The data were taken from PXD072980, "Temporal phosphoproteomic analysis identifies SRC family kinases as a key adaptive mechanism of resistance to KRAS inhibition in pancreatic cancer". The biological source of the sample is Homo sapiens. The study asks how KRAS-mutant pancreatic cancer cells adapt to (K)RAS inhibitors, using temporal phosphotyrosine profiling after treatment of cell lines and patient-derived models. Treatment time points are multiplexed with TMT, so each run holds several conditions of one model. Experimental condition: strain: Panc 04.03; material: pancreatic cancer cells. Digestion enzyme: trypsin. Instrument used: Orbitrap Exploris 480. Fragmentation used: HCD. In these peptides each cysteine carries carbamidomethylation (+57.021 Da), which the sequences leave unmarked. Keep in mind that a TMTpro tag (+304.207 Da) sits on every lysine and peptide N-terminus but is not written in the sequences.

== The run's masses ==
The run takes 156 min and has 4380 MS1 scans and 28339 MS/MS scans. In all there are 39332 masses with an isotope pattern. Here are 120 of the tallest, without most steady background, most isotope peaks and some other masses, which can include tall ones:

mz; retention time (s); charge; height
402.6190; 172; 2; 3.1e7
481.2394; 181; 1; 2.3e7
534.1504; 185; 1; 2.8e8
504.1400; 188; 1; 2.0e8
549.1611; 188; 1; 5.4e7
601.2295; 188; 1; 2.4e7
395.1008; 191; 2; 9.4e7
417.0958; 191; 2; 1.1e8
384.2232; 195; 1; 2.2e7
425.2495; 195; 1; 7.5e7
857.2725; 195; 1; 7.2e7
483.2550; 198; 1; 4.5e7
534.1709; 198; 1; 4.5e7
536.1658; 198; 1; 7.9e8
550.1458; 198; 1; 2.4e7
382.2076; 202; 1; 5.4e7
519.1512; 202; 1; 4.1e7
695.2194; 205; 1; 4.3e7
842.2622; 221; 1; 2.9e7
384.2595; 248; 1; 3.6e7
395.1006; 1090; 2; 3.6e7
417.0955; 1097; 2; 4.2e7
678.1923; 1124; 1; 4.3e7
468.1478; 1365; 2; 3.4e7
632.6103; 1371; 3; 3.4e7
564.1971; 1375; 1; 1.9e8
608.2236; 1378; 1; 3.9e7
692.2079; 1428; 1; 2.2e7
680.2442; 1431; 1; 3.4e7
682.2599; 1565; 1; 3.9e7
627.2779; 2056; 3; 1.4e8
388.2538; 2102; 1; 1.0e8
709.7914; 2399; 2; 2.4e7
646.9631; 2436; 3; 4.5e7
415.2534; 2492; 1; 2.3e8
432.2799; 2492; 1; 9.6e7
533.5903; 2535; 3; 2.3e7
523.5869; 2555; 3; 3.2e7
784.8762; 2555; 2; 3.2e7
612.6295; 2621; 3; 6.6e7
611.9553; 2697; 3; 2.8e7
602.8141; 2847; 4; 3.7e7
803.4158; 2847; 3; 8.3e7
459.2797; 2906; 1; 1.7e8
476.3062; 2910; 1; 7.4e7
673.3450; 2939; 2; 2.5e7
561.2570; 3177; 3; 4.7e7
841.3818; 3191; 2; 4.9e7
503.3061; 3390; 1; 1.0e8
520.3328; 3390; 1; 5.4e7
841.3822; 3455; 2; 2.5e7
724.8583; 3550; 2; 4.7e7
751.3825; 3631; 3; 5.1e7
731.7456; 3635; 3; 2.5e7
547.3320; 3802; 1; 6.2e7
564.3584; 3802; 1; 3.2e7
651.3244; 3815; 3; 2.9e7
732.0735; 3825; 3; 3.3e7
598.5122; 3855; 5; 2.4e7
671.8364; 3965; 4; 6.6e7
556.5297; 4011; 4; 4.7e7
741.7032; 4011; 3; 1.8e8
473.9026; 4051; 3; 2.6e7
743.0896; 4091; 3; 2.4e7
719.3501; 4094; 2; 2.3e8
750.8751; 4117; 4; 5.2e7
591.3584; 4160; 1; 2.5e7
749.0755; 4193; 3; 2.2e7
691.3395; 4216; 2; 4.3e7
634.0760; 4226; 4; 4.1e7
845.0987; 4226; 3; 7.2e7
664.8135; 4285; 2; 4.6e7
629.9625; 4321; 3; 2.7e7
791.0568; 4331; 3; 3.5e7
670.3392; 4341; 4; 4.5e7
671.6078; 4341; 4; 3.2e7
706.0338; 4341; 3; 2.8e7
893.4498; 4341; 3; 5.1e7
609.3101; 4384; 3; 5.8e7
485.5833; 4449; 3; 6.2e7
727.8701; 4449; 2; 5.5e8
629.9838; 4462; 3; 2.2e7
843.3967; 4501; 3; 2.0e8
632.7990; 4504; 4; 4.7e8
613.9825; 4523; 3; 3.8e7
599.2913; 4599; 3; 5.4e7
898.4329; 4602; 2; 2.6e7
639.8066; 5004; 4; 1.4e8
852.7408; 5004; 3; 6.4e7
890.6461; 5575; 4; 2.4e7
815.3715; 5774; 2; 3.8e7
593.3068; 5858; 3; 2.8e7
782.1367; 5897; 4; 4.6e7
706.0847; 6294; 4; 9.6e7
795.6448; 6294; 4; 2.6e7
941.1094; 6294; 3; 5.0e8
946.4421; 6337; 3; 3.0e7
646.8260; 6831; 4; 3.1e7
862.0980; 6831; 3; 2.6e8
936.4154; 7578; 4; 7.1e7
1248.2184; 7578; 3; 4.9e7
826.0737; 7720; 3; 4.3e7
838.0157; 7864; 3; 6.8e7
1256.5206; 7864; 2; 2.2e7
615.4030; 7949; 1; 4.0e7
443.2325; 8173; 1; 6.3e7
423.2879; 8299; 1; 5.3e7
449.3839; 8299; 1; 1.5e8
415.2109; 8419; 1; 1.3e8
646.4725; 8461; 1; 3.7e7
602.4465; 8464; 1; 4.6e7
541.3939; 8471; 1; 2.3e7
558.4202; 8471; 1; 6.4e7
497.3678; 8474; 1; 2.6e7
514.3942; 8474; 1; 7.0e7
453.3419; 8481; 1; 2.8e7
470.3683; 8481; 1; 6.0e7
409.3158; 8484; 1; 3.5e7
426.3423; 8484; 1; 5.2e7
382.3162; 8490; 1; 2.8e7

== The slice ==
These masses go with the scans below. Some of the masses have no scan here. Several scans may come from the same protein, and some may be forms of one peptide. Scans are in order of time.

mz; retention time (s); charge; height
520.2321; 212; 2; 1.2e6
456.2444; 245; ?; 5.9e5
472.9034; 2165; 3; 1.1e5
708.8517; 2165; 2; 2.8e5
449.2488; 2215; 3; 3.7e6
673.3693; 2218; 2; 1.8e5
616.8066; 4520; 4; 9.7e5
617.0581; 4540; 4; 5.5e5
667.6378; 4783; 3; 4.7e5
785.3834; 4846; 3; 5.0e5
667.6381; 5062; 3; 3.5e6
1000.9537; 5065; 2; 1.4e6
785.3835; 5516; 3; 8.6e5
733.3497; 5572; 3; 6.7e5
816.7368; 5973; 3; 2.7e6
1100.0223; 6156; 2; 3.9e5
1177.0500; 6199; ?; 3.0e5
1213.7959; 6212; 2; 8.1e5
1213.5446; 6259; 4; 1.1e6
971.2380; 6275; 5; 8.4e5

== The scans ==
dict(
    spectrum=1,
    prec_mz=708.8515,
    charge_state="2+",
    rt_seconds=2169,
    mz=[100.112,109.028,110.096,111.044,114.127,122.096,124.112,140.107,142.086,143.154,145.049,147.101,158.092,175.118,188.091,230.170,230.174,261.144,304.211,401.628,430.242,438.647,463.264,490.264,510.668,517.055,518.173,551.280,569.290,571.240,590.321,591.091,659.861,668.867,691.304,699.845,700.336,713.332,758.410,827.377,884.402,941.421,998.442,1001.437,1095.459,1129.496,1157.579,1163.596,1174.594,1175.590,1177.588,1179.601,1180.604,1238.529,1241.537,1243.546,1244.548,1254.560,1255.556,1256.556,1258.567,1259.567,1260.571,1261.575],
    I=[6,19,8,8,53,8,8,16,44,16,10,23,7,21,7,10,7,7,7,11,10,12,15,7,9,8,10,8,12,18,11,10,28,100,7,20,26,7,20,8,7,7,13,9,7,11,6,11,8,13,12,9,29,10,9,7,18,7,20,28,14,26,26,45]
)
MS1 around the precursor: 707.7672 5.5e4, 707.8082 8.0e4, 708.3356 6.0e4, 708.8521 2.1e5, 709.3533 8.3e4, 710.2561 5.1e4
Ions assigned: y1-NH3 158.092; y1 175.118; b4 590.321; prec-H3PO4++ 659.861; prec-H2O++ 699.845; prec-NH3++ 700.336; b6 758.410; y6 827.377; y7 884.402; y8 941.421; y9 998.442; b7 1001.437; b8 1129.496
Top hit: NGGGPAY[Phospho]QLR (99%)

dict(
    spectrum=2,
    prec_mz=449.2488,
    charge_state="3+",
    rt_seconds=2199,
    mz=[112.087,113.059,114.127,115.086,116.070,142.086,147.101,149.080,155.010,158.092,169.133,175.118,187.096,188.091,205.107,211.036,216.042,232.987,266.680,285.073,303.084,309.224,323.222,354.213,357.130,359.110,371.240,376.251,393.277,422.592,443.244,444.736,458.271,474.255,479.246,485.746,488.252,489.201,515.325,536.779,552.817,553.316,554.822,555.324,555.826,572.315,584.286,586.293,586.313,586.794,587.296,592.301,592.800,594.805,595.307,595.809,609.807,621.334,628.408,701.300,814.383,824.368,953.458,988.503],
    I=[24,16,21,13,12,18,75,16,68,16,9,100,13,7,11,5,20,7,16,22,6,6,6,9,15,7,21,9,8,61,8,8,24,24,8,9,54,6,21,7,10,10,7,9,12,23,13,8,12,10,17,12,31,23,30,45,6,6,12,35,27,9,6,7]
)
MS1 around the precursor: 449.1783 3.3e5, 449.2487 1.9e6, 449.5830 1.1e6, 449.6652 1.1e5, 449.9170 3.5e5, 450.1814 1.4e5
Ions assigned: imm R-NH3 112.087; y1-NH3 158.092; y1 175.118; imm Y(ph) 216.042; b2++ 266.680; b3++ 323.222; y3-NH3 354.213; y3 371.240; b1 376.251; prec-H2O+++ 443.244; b4++ 444.736; y4 458.271; b5-H2O++ 479.246; y7++ 485.746; b5++ 488.252; b2-NH3 515.325; b6++ 536.779; b7++ 586.313; b3-NH3 628.408; y5 701.300; y6 814.383; y7-NH3 953.458
Top hit: ARIY[Phospho]SPVR (99%)

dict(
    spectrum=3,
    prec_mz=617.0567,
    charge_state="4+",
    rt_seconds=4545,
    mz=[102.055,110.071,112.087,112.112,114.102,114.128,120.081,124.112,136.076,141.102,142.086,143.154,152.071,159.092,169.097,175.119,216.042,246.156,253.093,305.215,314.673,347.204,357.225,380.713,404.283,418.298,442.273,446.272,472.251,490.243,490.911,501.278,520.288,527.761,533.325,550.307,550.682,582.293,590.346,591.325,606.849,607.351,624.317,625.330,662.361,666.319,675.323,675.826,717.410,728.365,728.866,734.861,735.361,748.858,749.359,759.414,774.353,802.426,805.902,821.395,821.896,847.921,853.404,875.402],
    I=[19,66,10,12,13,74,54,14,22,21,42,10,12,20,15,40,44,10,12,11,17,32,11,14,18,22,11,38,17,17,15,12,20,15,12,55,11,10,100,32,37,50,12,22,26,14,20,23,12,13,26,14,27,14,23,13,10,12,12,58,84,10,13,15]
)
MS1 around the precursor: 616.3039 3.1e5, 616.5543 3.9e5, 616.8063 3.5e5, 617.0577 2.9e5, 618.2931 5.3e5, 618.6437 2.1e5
Ions assigned: imm E 102.055; imm R-NH3 112.087; imm Y 136.076; y1 175.119; imm Y(ph) 216.042; whole tag 305.215; y3-CH4SO 357.225; b1 418.298; y4-CH4SO 520.288; b7++ 550.307; y5-CH4SO 591.325; b8++ 606.849; b8++ iso1 607.351; y6-CH4SO 662.361; b9++ 728.365; b9++ iso1 728.866; y7-CH4SO 759.414; b11++ 821.395; b11++ iso1 821.896
Top hit: LPPRSEDIY[Phospho]ADPAAYVM[Oxidation]R with an M+1 precursor (40%); else none of these (60%)

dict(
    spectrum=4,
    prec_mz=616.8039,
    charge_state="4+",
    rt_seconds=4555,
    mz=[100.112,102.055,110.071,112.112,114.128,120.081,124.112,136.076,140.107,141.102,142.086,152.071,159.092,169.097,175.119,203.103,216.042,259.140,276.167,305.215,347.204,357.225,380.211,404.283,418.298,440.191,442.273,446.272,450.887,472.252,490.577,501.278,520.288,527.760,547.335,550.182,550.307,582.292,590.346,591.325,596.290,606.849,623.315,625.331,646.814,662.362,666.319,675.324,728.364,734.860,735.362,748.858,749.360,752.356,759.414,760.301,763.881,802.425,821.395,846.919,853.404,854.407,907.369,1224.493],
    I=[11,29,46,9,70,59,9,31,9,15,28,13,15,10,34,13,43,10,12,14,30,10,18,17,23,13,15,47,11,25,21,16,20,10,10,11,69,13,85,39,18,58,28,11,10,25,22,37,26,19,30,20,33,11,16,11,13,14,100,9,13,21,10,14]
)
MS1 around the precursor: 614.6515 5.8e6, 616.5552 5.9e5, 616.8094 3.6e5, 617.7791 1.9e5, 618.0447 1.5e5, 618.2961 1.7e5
Ions assigned: imm E 102.055; imm Y 136.076; y1 175.119; imm Y(ph) 216.042; whole tag 305.215; y3-CH4SO 357.225; b1 418.298; y4-CH4SO 520.288; b7++ 550.307; y5-CH4SO 591.325; b8++ 606.849; y6-CH4SO 662.362; b9++ 728.364; y7-CH4SO 759.414; b10++ 763.881; b11++ 821.395
Top hit: LPPRSEDIY[Phospho]ADPAAYVM[Oxidation]R (90%)

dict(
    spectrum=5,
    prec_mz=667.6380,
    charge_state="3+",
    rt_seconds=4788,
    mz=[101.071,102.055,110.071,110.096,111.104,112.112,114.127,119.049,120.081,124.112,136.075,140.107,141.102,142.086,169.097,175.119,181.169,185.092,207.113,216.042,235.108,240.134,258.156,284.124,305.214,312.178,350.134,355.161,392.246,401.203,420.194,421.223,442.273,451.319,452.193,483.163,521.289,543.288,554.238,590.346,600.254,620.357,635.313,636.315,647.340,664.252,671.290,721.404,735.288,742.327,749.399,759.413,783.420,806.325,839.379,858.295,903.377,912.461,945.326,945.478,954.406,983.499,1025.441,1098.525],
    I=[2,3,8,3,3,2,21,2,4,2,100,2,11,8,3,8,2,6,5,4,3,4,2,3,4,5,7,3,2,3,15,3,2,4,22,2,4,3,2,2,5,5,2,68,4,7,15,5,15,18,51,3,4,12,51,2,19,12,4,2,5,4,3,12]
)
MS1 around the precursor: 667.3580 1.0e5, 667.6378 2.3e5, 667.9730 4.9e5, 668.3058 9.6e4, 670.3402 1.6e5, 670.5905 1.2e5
Ions assigned: imm E 102.055; imm Y 136.075; internal PA-CO 141.102; internal PA 169.097; y1 175.119; internal YA-CO 207.113; imm Y(ph) 216.042; internal YA 235.108; internal PAA 240.134; y2-CH4SO 258.156; internal ADP 284.124; whole tag 305.214; internal YAD 350.134; internal ADPA 355.161; b1 392.246; y7-CH4SO++ 420.194; y3 421.223; y7++ 452.193; internal PAAY[Phospho] 483.163; b2 521.289; y4-CH4SO 600.254; b3 636.315; y4 664.252; y5-CH4SO 671.290; a4 721.404; y5 735.288; y6-CH4SO 742.327; b4 749.399; y6 806.325; y7-CH4SO 839.379; y7 903.377; b5 912.461; y8-CH4SO 954.406; b6 983.499; y9-CH4SO 1025.441; b7 1098.525
Top hit: SEDIYADPAAY[Phospho]VM[Oxidation]R (99%)

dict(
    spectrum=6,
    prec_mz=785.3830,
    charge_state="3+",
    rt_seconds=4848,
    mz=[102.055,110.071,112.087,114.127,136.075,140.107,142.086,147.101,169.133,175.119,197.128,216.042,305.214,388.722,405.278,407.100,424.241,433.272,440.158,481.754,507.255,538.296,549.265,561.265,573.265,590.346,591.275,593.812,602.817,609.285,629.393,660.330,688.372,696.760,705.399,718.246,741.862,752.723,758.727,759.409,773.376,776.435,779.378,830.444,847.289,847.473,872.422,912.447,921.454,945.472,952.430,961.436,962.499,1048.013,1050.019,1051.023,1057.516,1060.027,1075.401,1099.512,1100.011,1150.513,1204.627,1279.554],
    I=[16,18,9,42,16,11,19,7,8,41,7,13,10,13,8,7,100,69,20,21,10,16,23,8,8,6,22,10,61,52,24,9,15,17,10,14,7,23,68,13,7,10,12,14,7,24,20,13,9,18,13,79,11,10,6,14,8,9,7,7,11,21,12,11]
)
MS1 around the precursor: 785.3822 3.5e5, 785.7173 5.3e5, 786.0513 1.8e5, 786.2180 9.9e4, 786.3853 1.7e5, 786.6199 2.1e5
Ions assigned: imm E 102.055; imm R-NH3 112.087; imm Y 136.075; internal PV-CO 169.133; y1 175.119; internal PV 197.128; imm Y(ph) 216.042; whole tag 305.214; y7++ 388.722; a1 405.278; internal Y[Phospho]Y 407.100; y8++ 424.241; b1 433.272; internal PVY[Phospho] 440.158; y9++ 481.754; y10++ 538.296; y11-H2O++ 593.812; y11++ 602.817; b3 629.393; y12++ 660.330; y6-NH3 688.372; y6 705.399; internal PVY[Phospho]YD 718.246; y13++ 741.862; prec-H3PO4+++ 752.723; y7-NH3 759.409; y7 776.435; prec-H2O+++ 779.378; y8-NH3 830.444; internal PVY[Phospho]YDE 847.289; y8 847.473; b4 872.422; y9-NH3 945.472; y16-H2O++ 952.430; y16++ 961.436; y9 962.499; b6 1150.513; y11 1204.627; b7 1279.554
Top hit: QPVY[Phospho]YDELDAASSSLRR (99%)

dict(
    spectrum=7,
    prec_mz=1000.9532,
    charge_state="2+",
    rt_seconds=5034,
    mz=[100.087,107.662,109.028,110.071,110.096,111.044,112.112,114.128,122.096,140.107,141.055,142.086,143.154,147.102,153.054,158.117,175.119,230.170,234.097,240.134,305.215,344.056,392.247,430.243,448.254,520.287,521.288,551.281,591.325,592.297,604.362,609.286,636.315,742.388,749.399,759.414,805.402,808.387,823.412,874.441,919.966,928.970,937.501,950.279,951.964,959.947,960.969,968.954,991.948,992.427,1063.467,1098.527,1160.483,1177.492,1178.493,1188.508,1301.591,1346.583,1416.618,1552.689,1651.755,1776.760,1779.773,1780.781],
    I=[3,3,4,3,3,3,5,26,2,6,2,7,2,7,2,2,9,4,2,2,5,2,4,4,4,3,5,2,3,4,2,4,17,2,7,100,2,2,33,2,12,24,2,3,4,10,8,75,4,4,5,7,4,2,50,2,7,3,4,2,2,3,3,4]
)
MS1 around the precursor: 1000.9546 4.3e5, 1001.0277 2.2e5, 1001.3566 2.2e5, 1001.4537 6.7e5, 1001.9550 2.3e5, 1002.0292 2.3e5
The same neutral mass as scan 5, at another charge, but 4 min later. A modification may sit on another residue here, which would move the fragments between the two sites. Recurring here: that scan's b1, b2, b3, b4 and y1.
Ions assigned: y1 175.119; internal PAA 240.134; whole tag 305.215; b1 392.247; y4-CH4SO 520.287; b2 521.288; y5-CH4SO 591.325; b3 636.315; b4 749.399; y7-CH4SO 759.414; y7 823.412; y8-CH4SO 874.441; prec-H3PO4++ 951.964; prec-CH4SO++ 968.954; prec-H2O++ 991.948; b5 992.427; b6 1063.467; b7-H2O 1160.483; b7 1178.493; y10-CH4SO 1188.508; y11-CH4SO 1301.591; b9 1346.583; y12-CH4SO 1416.618
Top hit: SEDIY[Phospho]ADPAAYVM[Oxidation]R (99%)

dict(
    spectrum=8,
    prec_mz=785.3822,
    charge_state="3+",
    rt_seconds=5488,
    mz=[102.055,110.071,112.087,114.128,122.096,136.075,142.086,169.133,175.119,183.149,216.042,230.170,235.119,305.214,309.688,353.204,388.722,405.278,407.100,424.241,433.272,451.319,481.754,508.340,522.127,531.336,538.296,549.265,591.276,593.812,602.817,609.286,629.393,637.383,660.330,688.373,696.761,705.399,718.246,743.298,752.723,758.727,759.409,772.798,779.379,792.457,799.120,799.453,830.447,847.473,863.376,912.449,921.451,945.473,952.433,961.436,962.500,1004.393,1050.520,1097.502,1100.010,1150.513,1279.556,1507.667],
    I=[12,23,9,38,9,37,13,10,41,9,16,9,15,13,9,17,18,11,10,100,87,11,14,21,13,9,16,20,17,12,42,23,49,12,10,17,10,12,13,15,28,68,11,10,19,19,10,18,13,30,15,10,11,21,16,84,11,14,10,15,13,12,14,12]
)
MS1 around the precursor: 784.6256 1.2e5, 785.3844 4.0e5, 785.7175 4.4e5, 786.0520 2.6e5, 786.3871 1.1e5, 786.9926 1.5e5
Same precursor as scan 6, but 11 min later. A modification may sit on another residue here, which would move the fragments between the two sites. The peaks in common include that scan's y8, y8++, y9, y9++, y10++, y11++, y12++ and y16++.
Ions assigned: imm E 102.055; imm R-NH3 112.087; imm Y 136.075; y1 175.119; imm Y(ph) 216.042; whole tag 305.214; y5++ 309.688; y6++ 353.204; y7++ 388.722; a1 405.278; internal YY[Phospho] 407.100; y8++ 424.241; b1 433.272; y9++ 481.754; internal YY[Phospho]D 522.127; y4 531.336; y10++ 538.296; y11-H2O++ 593.812; y11++ 602.817; b3 629.393; y12++ 660.330; y6-NH3 688.373; y6 705.399; internal PVYY[Phospho]D 718.246; prec-H3PO4+++ 752.723; y7-NH3 759.409; prec-H2O+++ 779.379; b4 792.457; y8-NH3 830.447; y8 847.473; y14++ 863.376; y9-NH3 945.473; y16-H2O++ 952.433; y16++ 961.436; y9 962.500; b6 1150.513; b7 1279.556; b9 1507.667
Top hit: QPVYY[Phospho]DELDAASSSLRR (90%); else QPVY[Phospho]YDELDAASSSLRR (5%)

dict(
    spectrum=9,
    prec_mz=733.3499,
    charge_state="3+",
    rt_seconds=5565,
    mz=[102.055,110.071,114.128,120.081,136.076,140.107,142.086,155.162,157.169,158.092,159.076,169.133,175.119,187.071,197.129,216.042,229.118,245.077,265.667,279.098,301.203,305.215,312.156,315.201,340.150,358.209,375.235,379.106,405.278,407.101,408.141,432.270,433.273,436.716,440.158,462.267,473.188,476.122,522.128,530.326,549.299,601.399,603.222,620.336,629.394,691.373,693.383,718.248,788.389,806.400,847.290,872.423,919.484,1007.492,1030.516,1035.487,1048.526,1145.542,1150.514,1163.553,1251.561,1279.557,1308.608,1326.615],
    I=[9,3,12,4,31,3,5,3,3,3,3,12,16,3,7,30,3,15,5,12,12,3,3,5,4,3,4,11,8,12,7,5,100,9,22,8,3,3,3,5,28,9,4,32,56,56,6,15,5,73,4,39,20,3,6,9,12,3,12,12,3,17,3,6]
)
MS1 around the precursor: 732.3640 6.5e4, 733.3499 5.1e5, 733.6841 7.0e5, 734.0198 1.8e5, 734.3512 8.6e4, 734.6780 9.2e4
Against scan 8, the neutral mass is about 156.10 Da lighter. Shared peaks include scan 8's b1, b3, b6, b7 and y1. Moved by the same mass: that scan's y4 to 375.235 (y3 here), y6 to 549.299 (y5 here), y8 to 691.373 (y7 here), y9 to 806.400 (y8 here).
Ions assigned: imm E 102.055; imm Y 136.076; y1-NH3 158.092; internal AS 159.076; internal PV-CO 169.133; y1 175.119; internal DA 187.071; internal PV 197.129; imm Y(ph) 216.042; internal LD 229.118; internal DE 245.077; internal YD 279.098; whole tag 305.215; y3-NH3 358.209; y3 375.235; internal Y[Phospho]Y-CO 379.106; a1 405.278; internal Y[Phospho]Y 407.101; internal YDE 408.141; b1 433.273; internal PVY[Phospho] 440.158; y4 462.267; internal DELD 473.188; internal Y[Phospho]YD 522.128; b2 530.326; y5 549.299; a3 601.399; internal PVY[Phospho]Y 603.222; y6 620.336; b3 629.394; y7 691.373; internal PVY[Phospho]YD 718.248; y8-H2O 788.389; y8 806.400; internal PVY[Phospho]YDE 847.290; b4 872.423; y9 919.484; a5 1007.492; y10-H2O 1030.516; b5 1035.487; y10 1048.526; y11-H2O 1145.542; b6 1150.514; y11 1163.553; a7 1251.561; b7 1279.557; y12-H2O 1308.608; y12 1326.615
Top hit: QPVY[Phospho]YDELDAASSSLR (99%)

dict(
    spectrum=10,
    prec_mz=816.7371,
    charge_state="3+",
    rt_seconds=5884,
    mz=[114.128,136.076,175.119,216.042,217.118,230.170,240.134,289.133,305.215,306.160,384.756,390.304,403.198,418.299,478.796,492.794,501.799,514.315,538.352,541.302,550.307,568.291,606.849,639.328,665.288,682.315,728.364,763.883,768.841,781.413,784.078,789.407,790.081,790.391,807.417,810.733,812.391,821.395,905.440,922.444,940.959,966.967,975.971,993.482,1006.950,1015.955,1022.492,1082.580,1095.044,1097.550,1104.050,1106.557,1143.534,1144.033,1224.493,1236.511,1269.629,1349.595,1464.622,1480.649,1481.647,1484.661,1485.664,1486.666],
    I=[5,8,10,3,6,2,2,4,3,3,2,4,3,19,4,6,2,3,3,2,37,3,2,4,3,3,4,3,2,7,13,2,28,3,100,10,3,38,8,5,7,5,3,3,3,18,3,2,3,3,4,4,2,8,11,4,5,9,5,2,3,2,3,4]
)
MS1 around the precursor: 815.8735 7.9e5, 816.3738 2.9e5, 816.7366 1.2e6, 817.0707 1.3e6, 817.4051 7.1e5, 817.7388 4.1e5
Against scan 4, the neutral mass is about 16.00 Da lighter. Recurring here: that scan's b1, b7++, b8++, b9++, b10++, b11++ and y1.
Ions assigned: imm Y 136.076; y1 175.119; imm Y(ph) 216.042; internal PAA 240.134; y2-NH3 289.133; whole tag 305.215; y2 306.160; b4++ 384.756; a1 390.304; internal PAAY 403.198; b1 418.299; b6++ 492.794; b7-H2O++ 541.302; b7++ 550.307; y4 568.291; b8++ 606.849; y5 639.328; internal PPRSED 682.315; b9++ 728.364; b10++ 763.883; prec-H3PO4+++ 784.078; y7-NH3 790.391; y7 807.417; prec-H2O+++ 810.733; b11-H2O++ 812.391; b11++ 821.395; b13++ 905.440; y8 922.444; b14++ 940.959; y9 993.482; y17-H2O++ 1006.950; y17++ 1015.955; b15++ 1022.492; b7-NH3 1082.580; y10 1236.511; y11 1349.595; y12 1464.622
Top hit: LPPRSEDIY[Phospho]ADPAAYVMR (99%)

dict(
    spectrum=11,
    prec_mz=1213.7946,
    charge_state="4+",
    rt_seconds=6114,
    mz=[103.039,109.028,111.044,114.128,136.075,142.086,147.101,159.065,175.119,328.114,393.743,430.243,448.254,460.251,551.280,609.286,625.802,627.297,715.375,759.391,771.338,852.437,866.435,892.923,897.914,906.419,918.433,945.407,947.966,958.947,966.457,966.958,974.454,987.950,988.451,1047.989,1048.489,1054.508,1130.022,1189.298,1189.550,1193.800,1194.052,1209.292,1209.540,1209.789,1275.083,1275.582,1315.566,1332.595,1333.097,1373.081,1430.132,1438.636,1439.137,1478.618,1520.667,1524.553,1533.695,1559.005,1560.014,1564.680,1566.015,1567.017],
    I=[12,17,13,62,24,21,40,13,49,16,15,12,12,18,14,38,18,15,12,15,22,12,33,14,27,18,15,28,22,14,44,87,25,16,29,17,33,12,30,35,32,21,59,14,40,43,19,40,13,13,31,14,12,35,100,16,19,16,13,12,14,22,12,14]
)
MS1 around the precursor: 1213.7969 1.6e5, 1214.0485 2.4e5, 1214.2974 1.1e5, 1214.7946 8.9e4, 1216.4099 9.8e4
Ions assigned: imm Y 136.075; y1 175.119; b4++ 393.743; b9++ 715.375; b12++ 866.435; y17++ 966.457; y17++ iso1 966.958; b13++ 987.950; b13++ iso1 988.451; y18++ 1047.989; y18++ iso1 1048.489; y21++ 1275.083; y21++ iso1 1275.582; y22++ 1332.595; y22++ iso1 1333.097; y24-NH3++ 1430.132; y24++ 1438.636; y24++ iso1 1439.137; y13-NH3 1564.680
Top hit: RVPEYYGPYSSQY[Phospho]PDDYQYYPPGVRPESICSMPAYDR with an M+2 precursor (40%); else RVPEY[Phospho]YGPYSSQYPDDYQYYPPGVRPESICSMPAYDR with an M+2 precursor (15%); else RVPEYY[Phospho]GPYSSQYPDDYQYYPPGVRPESICSMPAYDR with an M+2 precursor (15%); else RVPEYYGPY[Phospho]SSQYPDDYQYYPPGVRPESICSMPAYDR with an M+2 precursor (10%); else none of these (20%)

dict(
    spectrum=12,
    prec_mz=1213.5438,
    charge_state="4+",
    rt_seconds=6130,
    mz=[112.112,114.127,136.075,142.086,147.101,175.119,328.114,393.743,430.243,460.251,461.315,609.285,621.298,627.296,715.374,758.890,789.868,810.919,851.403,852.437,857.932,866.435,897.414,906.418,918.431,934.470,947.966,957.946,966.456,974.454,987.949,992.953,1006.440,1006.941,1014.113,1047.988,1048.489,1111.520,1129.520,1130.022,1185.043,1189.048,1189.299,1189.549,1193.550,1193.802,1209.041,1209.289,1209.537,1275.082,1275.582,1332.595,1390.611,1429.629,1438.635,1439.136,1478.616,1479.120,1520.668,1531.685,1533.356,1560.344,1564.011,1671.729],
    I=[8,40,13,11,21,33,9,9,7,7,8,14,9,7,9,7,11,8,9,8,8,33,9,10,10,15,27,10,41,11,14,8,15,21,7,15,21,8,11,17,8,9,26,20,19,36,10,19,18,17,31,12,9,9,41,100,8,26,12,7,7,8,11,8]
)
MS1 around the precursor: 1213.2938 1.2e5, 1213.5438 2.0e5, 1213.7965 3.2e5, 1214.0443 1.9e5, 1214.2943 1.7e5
Ions assigned: imm Y 136.075; y1 175.119; internal PDD 328.114; b4++ 393.743; b1 461.315; y5 621.298; b9++ 715.374; b10++ 758.890; b12++ 866.435; y17-NH3++ 957.946; y17++ 966.456; b13++ 987.949; y18++ 1047.988; y18++ iso1 1048.489; y19++ 1129.520; y19++ iso1 1130.022; y20-NH3++ 1185.043; y20++ 1193.550; prec-NH3++++ 1209.041; prec-NH3++++ iso1 1209.289; prec-NH3++++ iso2 1209.537; y21++ 1275.082; y21++ iso1 1275.582; y22++ 1332.595; y24-H2O++ 1429.629; y24++ 1438.635; y24++ iso1 1439.136
Top hit: RVPEYYGPYSSQY[Phospho]PDDYQYYPPGVRPESICSMPAYDR with an M+1 precursor (70%); else RVPEYYGPYSSQYPDDY[Phospho]QYYPPGVRPESICSMPAYDR with an M+1 precursor (5%); else none of these (25%)

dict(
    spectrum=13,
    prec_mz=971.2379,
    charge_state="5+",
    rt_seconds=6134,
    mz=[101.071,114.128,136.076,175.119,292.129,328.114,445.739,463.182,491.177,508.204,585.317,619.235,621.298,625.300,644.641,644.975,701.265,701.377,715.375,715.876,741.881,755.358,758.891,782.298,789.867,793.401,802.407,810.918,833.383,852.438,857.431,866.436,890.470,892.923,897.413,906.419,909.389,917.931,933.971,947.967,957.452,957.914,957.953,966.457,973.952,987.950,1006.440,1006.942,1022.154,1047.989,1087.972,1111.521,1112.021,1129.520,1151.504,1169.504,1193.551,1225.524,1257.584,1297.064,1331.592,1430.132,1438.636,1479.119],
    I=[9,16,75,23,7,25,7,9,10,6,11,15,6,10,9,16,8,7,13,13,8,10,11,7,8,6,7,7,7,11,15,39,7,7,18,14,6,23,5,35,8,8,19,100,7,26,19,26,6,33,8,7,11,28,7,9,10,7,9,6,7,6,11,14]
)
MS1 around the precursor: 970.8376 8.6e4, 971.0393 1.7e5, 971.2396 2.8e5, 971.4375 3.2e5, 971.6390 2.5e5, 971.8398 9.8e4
Ions assigned: imm Q 101.071; imm Y 136.076; y1 175.119; internal YQ 292.129; internal PDD 328.114; internal PDDY 491.177; b7++ 585.317; internal PDDYQ 619.235; y5 621.298; y17+++ 644.641; y17+++ iso1 644.975; b9++ 715.375; b9++ iso1 715.876; b10++ 758.891; internal PDDYQY 782.298; b11-H2O++ 793.401; b11++ 802.407; b12-H2O++ 857.431; b12++ 866.436; y16++ 917.931; y17-H2O++ 957.452; y17-NH3++ 957.953; y17++ 966.457; b13++ 987.950; y18++ 1047.989; y19++ 1129.520; b16++ 1151.504; y20++ 1193.551; b18++ 1297.064; y24-NH3++ 1430.132; y24++ 1438.636
Top hit: RVPEYYGPYSSQY[Phospho]PDDYQYYPPGVRPESICSMPAYDR with an M+2 precursor (50%); else RVPEYYGPYSSQYPDDY[Phospho]QYYPPGVRPESICSMPAYDR with an M+2 precursor (15%); else RVPEYYGPYSSQYPDDYQYYPPGVRPESICSMPAY[Phospho]DR with an M+2 precursor (5%); else RVPEY[Phospho]YGPYSSQYPDDYQYYPPGVRPESICSMPAYDR with an M+2 precursor (5%); else none of these (25%)

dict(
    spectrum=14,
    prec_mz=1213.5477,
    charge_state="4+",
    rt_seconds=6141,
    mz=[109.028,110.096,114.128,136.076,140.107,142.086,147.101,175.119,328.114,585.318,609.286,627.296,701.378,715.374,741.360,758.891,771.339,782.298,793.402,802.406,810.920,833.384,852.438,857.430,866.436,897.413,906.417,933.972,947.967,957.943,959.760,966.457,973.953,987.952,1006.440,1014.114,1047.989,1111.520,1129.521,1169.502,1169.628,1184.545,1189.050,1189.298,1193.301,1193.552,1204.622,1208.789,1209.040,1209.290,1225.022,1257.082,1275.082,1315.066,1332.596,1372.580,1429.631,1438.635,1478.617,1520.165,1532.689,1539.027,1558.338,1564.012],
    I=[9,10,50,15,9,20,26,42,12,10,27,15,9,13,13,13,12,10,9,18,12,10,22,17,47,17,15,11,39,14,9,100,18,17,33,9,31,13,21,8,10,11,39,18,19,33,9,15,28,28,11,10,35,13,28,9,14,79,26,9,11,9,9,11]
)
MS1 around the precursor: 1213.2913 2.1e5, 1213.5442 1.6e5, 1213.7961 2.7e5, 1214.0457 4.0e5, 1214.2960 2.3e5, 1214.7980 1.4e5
Ions assigned: imm Y 136.076; y1 175.119; internal PDD 328.114; b7++ 585.318; b9++ 715.374; b10++ 758.891; b11-H2O++ 793.402; b11++ 802.406; b12-H2O++ 857.430; b12++ 866.436; b13++ 947.967; y17-NH3++ 957.943; y17++ 966.457; y18++ 1047.989; b16++ 1111.520; y19++ 1169.502; b7 1169.628; b17-NH3++ 1184.545; prec-H2O++++ 1208.789; prec-NH3++++ 1209.040; prec-NH3++++ iso1 1209.290; y20-NH3++ 1225.022; b18++ 1257.082; y21++ 1315.066; y22++ 1372.580; y24++ 1478.617
Top hit: RVPEYYGPYSSQYPDDYQY[Phospho]YPPGVRPESICSMPAYDR with an M+1 precursor (35%); else RVPEYYGPYSSQYPDDYQYY[Phospho]PPGVRPESICSMPAYDR with an M+1 precursor (20%); else RVPEYYGPYSSQYPDDYQYYPPGVRPESICSMPAY[Phospho]DR with an M+1 precursor (15%); else RVPEYYGPYSSQYPDDY[Phospho]QYYPPGVRPESICSMPAYDR with an M+1 precursor (15%); else none of these (15%)

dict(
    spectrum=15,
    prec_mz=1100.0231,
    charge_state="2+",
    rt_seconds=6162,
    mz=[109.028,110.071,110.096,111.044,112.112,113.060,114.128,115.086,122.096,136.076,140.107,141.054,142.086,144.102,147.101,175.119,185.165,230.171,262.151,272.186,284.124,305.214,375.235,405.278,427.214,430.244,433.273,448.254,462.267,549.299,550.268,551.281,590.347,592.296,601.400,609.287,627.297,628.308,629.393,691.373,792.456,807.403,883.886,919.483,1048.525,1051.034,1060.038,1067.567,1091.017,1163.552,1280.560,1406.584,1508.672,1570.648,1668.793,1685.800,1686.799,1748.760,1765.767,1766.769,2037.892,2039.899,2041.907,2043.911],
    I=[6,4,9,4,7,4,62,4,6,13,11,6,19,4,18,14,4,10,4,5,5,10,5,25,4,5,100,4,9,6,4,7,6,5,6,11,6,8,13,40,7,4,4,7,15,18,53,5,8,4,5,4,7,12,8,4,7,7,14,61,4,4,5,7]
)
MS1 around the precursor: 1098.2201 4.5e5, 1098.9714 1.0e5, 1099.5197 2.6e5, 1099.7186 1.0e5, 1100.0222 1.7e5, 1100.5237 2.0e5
Ions assigned: imm Y 136.076; y1 175.119; whole tag 305.214; y3 375.235; a1 405.278; b1 433.273; y4 462.267; y5 549.299; a3 601.400; b3 629.393; y7 691.373; b4 792.456; y9 919.483; y10 1048.525; y11 1163.552; y12 1406.584; y15 1765.767; y15 iso1 1766.769
Top hit: QPVYY[Phospho]DELDAASSSLR with an M+1 precursor (98%)

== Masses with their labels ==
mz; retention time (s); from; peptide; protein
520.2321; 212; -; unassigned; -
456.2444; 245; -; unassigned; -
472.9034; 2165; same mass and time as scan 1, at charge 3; NGGGPAY[Phospho]QLR; PLEKHA6
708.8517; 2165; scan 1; NGGGPAY[Phospho]QLR; PLEKHA6
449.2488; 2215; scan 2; ARIY[Phospho]SPVR; PLEKHA6
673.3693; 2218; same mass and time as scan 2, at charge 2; ARIY[Phospho]SPVR; PLEKHA6
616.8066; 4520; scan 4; LPPRSEDIY[Phospho]ADPAAYVM[Oxidation]R; PLEKHA6
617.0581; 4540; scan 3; LPPRSEDIY[Phospho]ADPAAYVM[Oxidation]R with an M+1 precursor (only a guess); PLEKHA6, if the peptide is right
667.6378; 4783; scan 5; SEDIYADPAAY[Phospho]VM[Oxidation]R; PLEKHA6
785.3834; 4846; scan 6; QPVY[Phospho]YDELDAASSSLRR; PLEKHA6
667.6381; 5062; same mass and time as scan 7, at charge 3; SEDIY[Phospho]ADPAAYVM[Oxidation]R; PLEKHA6
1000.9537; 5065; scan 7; SEDIY[Phospho]ADPAAYVM[Oxidation]R; PLEKHA6
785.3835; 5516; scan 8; QPVYY[Phospho]DELDAASSSLRR (site uncertain); PLEKHA6
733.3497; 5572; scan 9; QPVY[Phospho]YDELDAASSSLR; PLEKHA6
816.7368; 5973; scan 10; LPPRSEDIY[Phospho]ADPAAYVMR; PLEKHA6
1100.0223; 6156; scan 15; QPVYY[Phospho]DELDAASSSLR with an M+1 precursor; PLEKHA6
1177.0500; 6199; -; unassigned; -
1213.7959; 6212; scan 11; RVPEYYGPYSSQY[Phospho]PDDYQYYPPGVRPESICSMPAYDR with an M+2 precursor (site uncertain); PLEKHA6
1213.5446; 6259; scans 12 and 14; RVPEYYGPYSSQY[Phospho]PDDYQYYPPGVRPESICSMPAYDR with an M+1 precursor (uncertain); PLEKHA6, if the peptide is right
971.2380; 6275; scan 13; RVPEYYGPYSSQY[Phospho]PDDYQYYPPGVRPESICSMPAYDR with an M+2 precursor (only a guess); PLEKHA6, if the peptide is right

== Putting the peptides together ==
- Scans 1, 2, 4, 5, 6, 7, 8, 9, 10, 11, 14 and 15: 7 peptides of Pleckstrin homology domain-containing family A member 6 (PLEKHA6, Q9Y2H5). These scans cover residues 346-382, 398-407, 430-446, 468-475 and 484-501 of its 1048 residues. Scans 3, 12 and 13 may belong here too.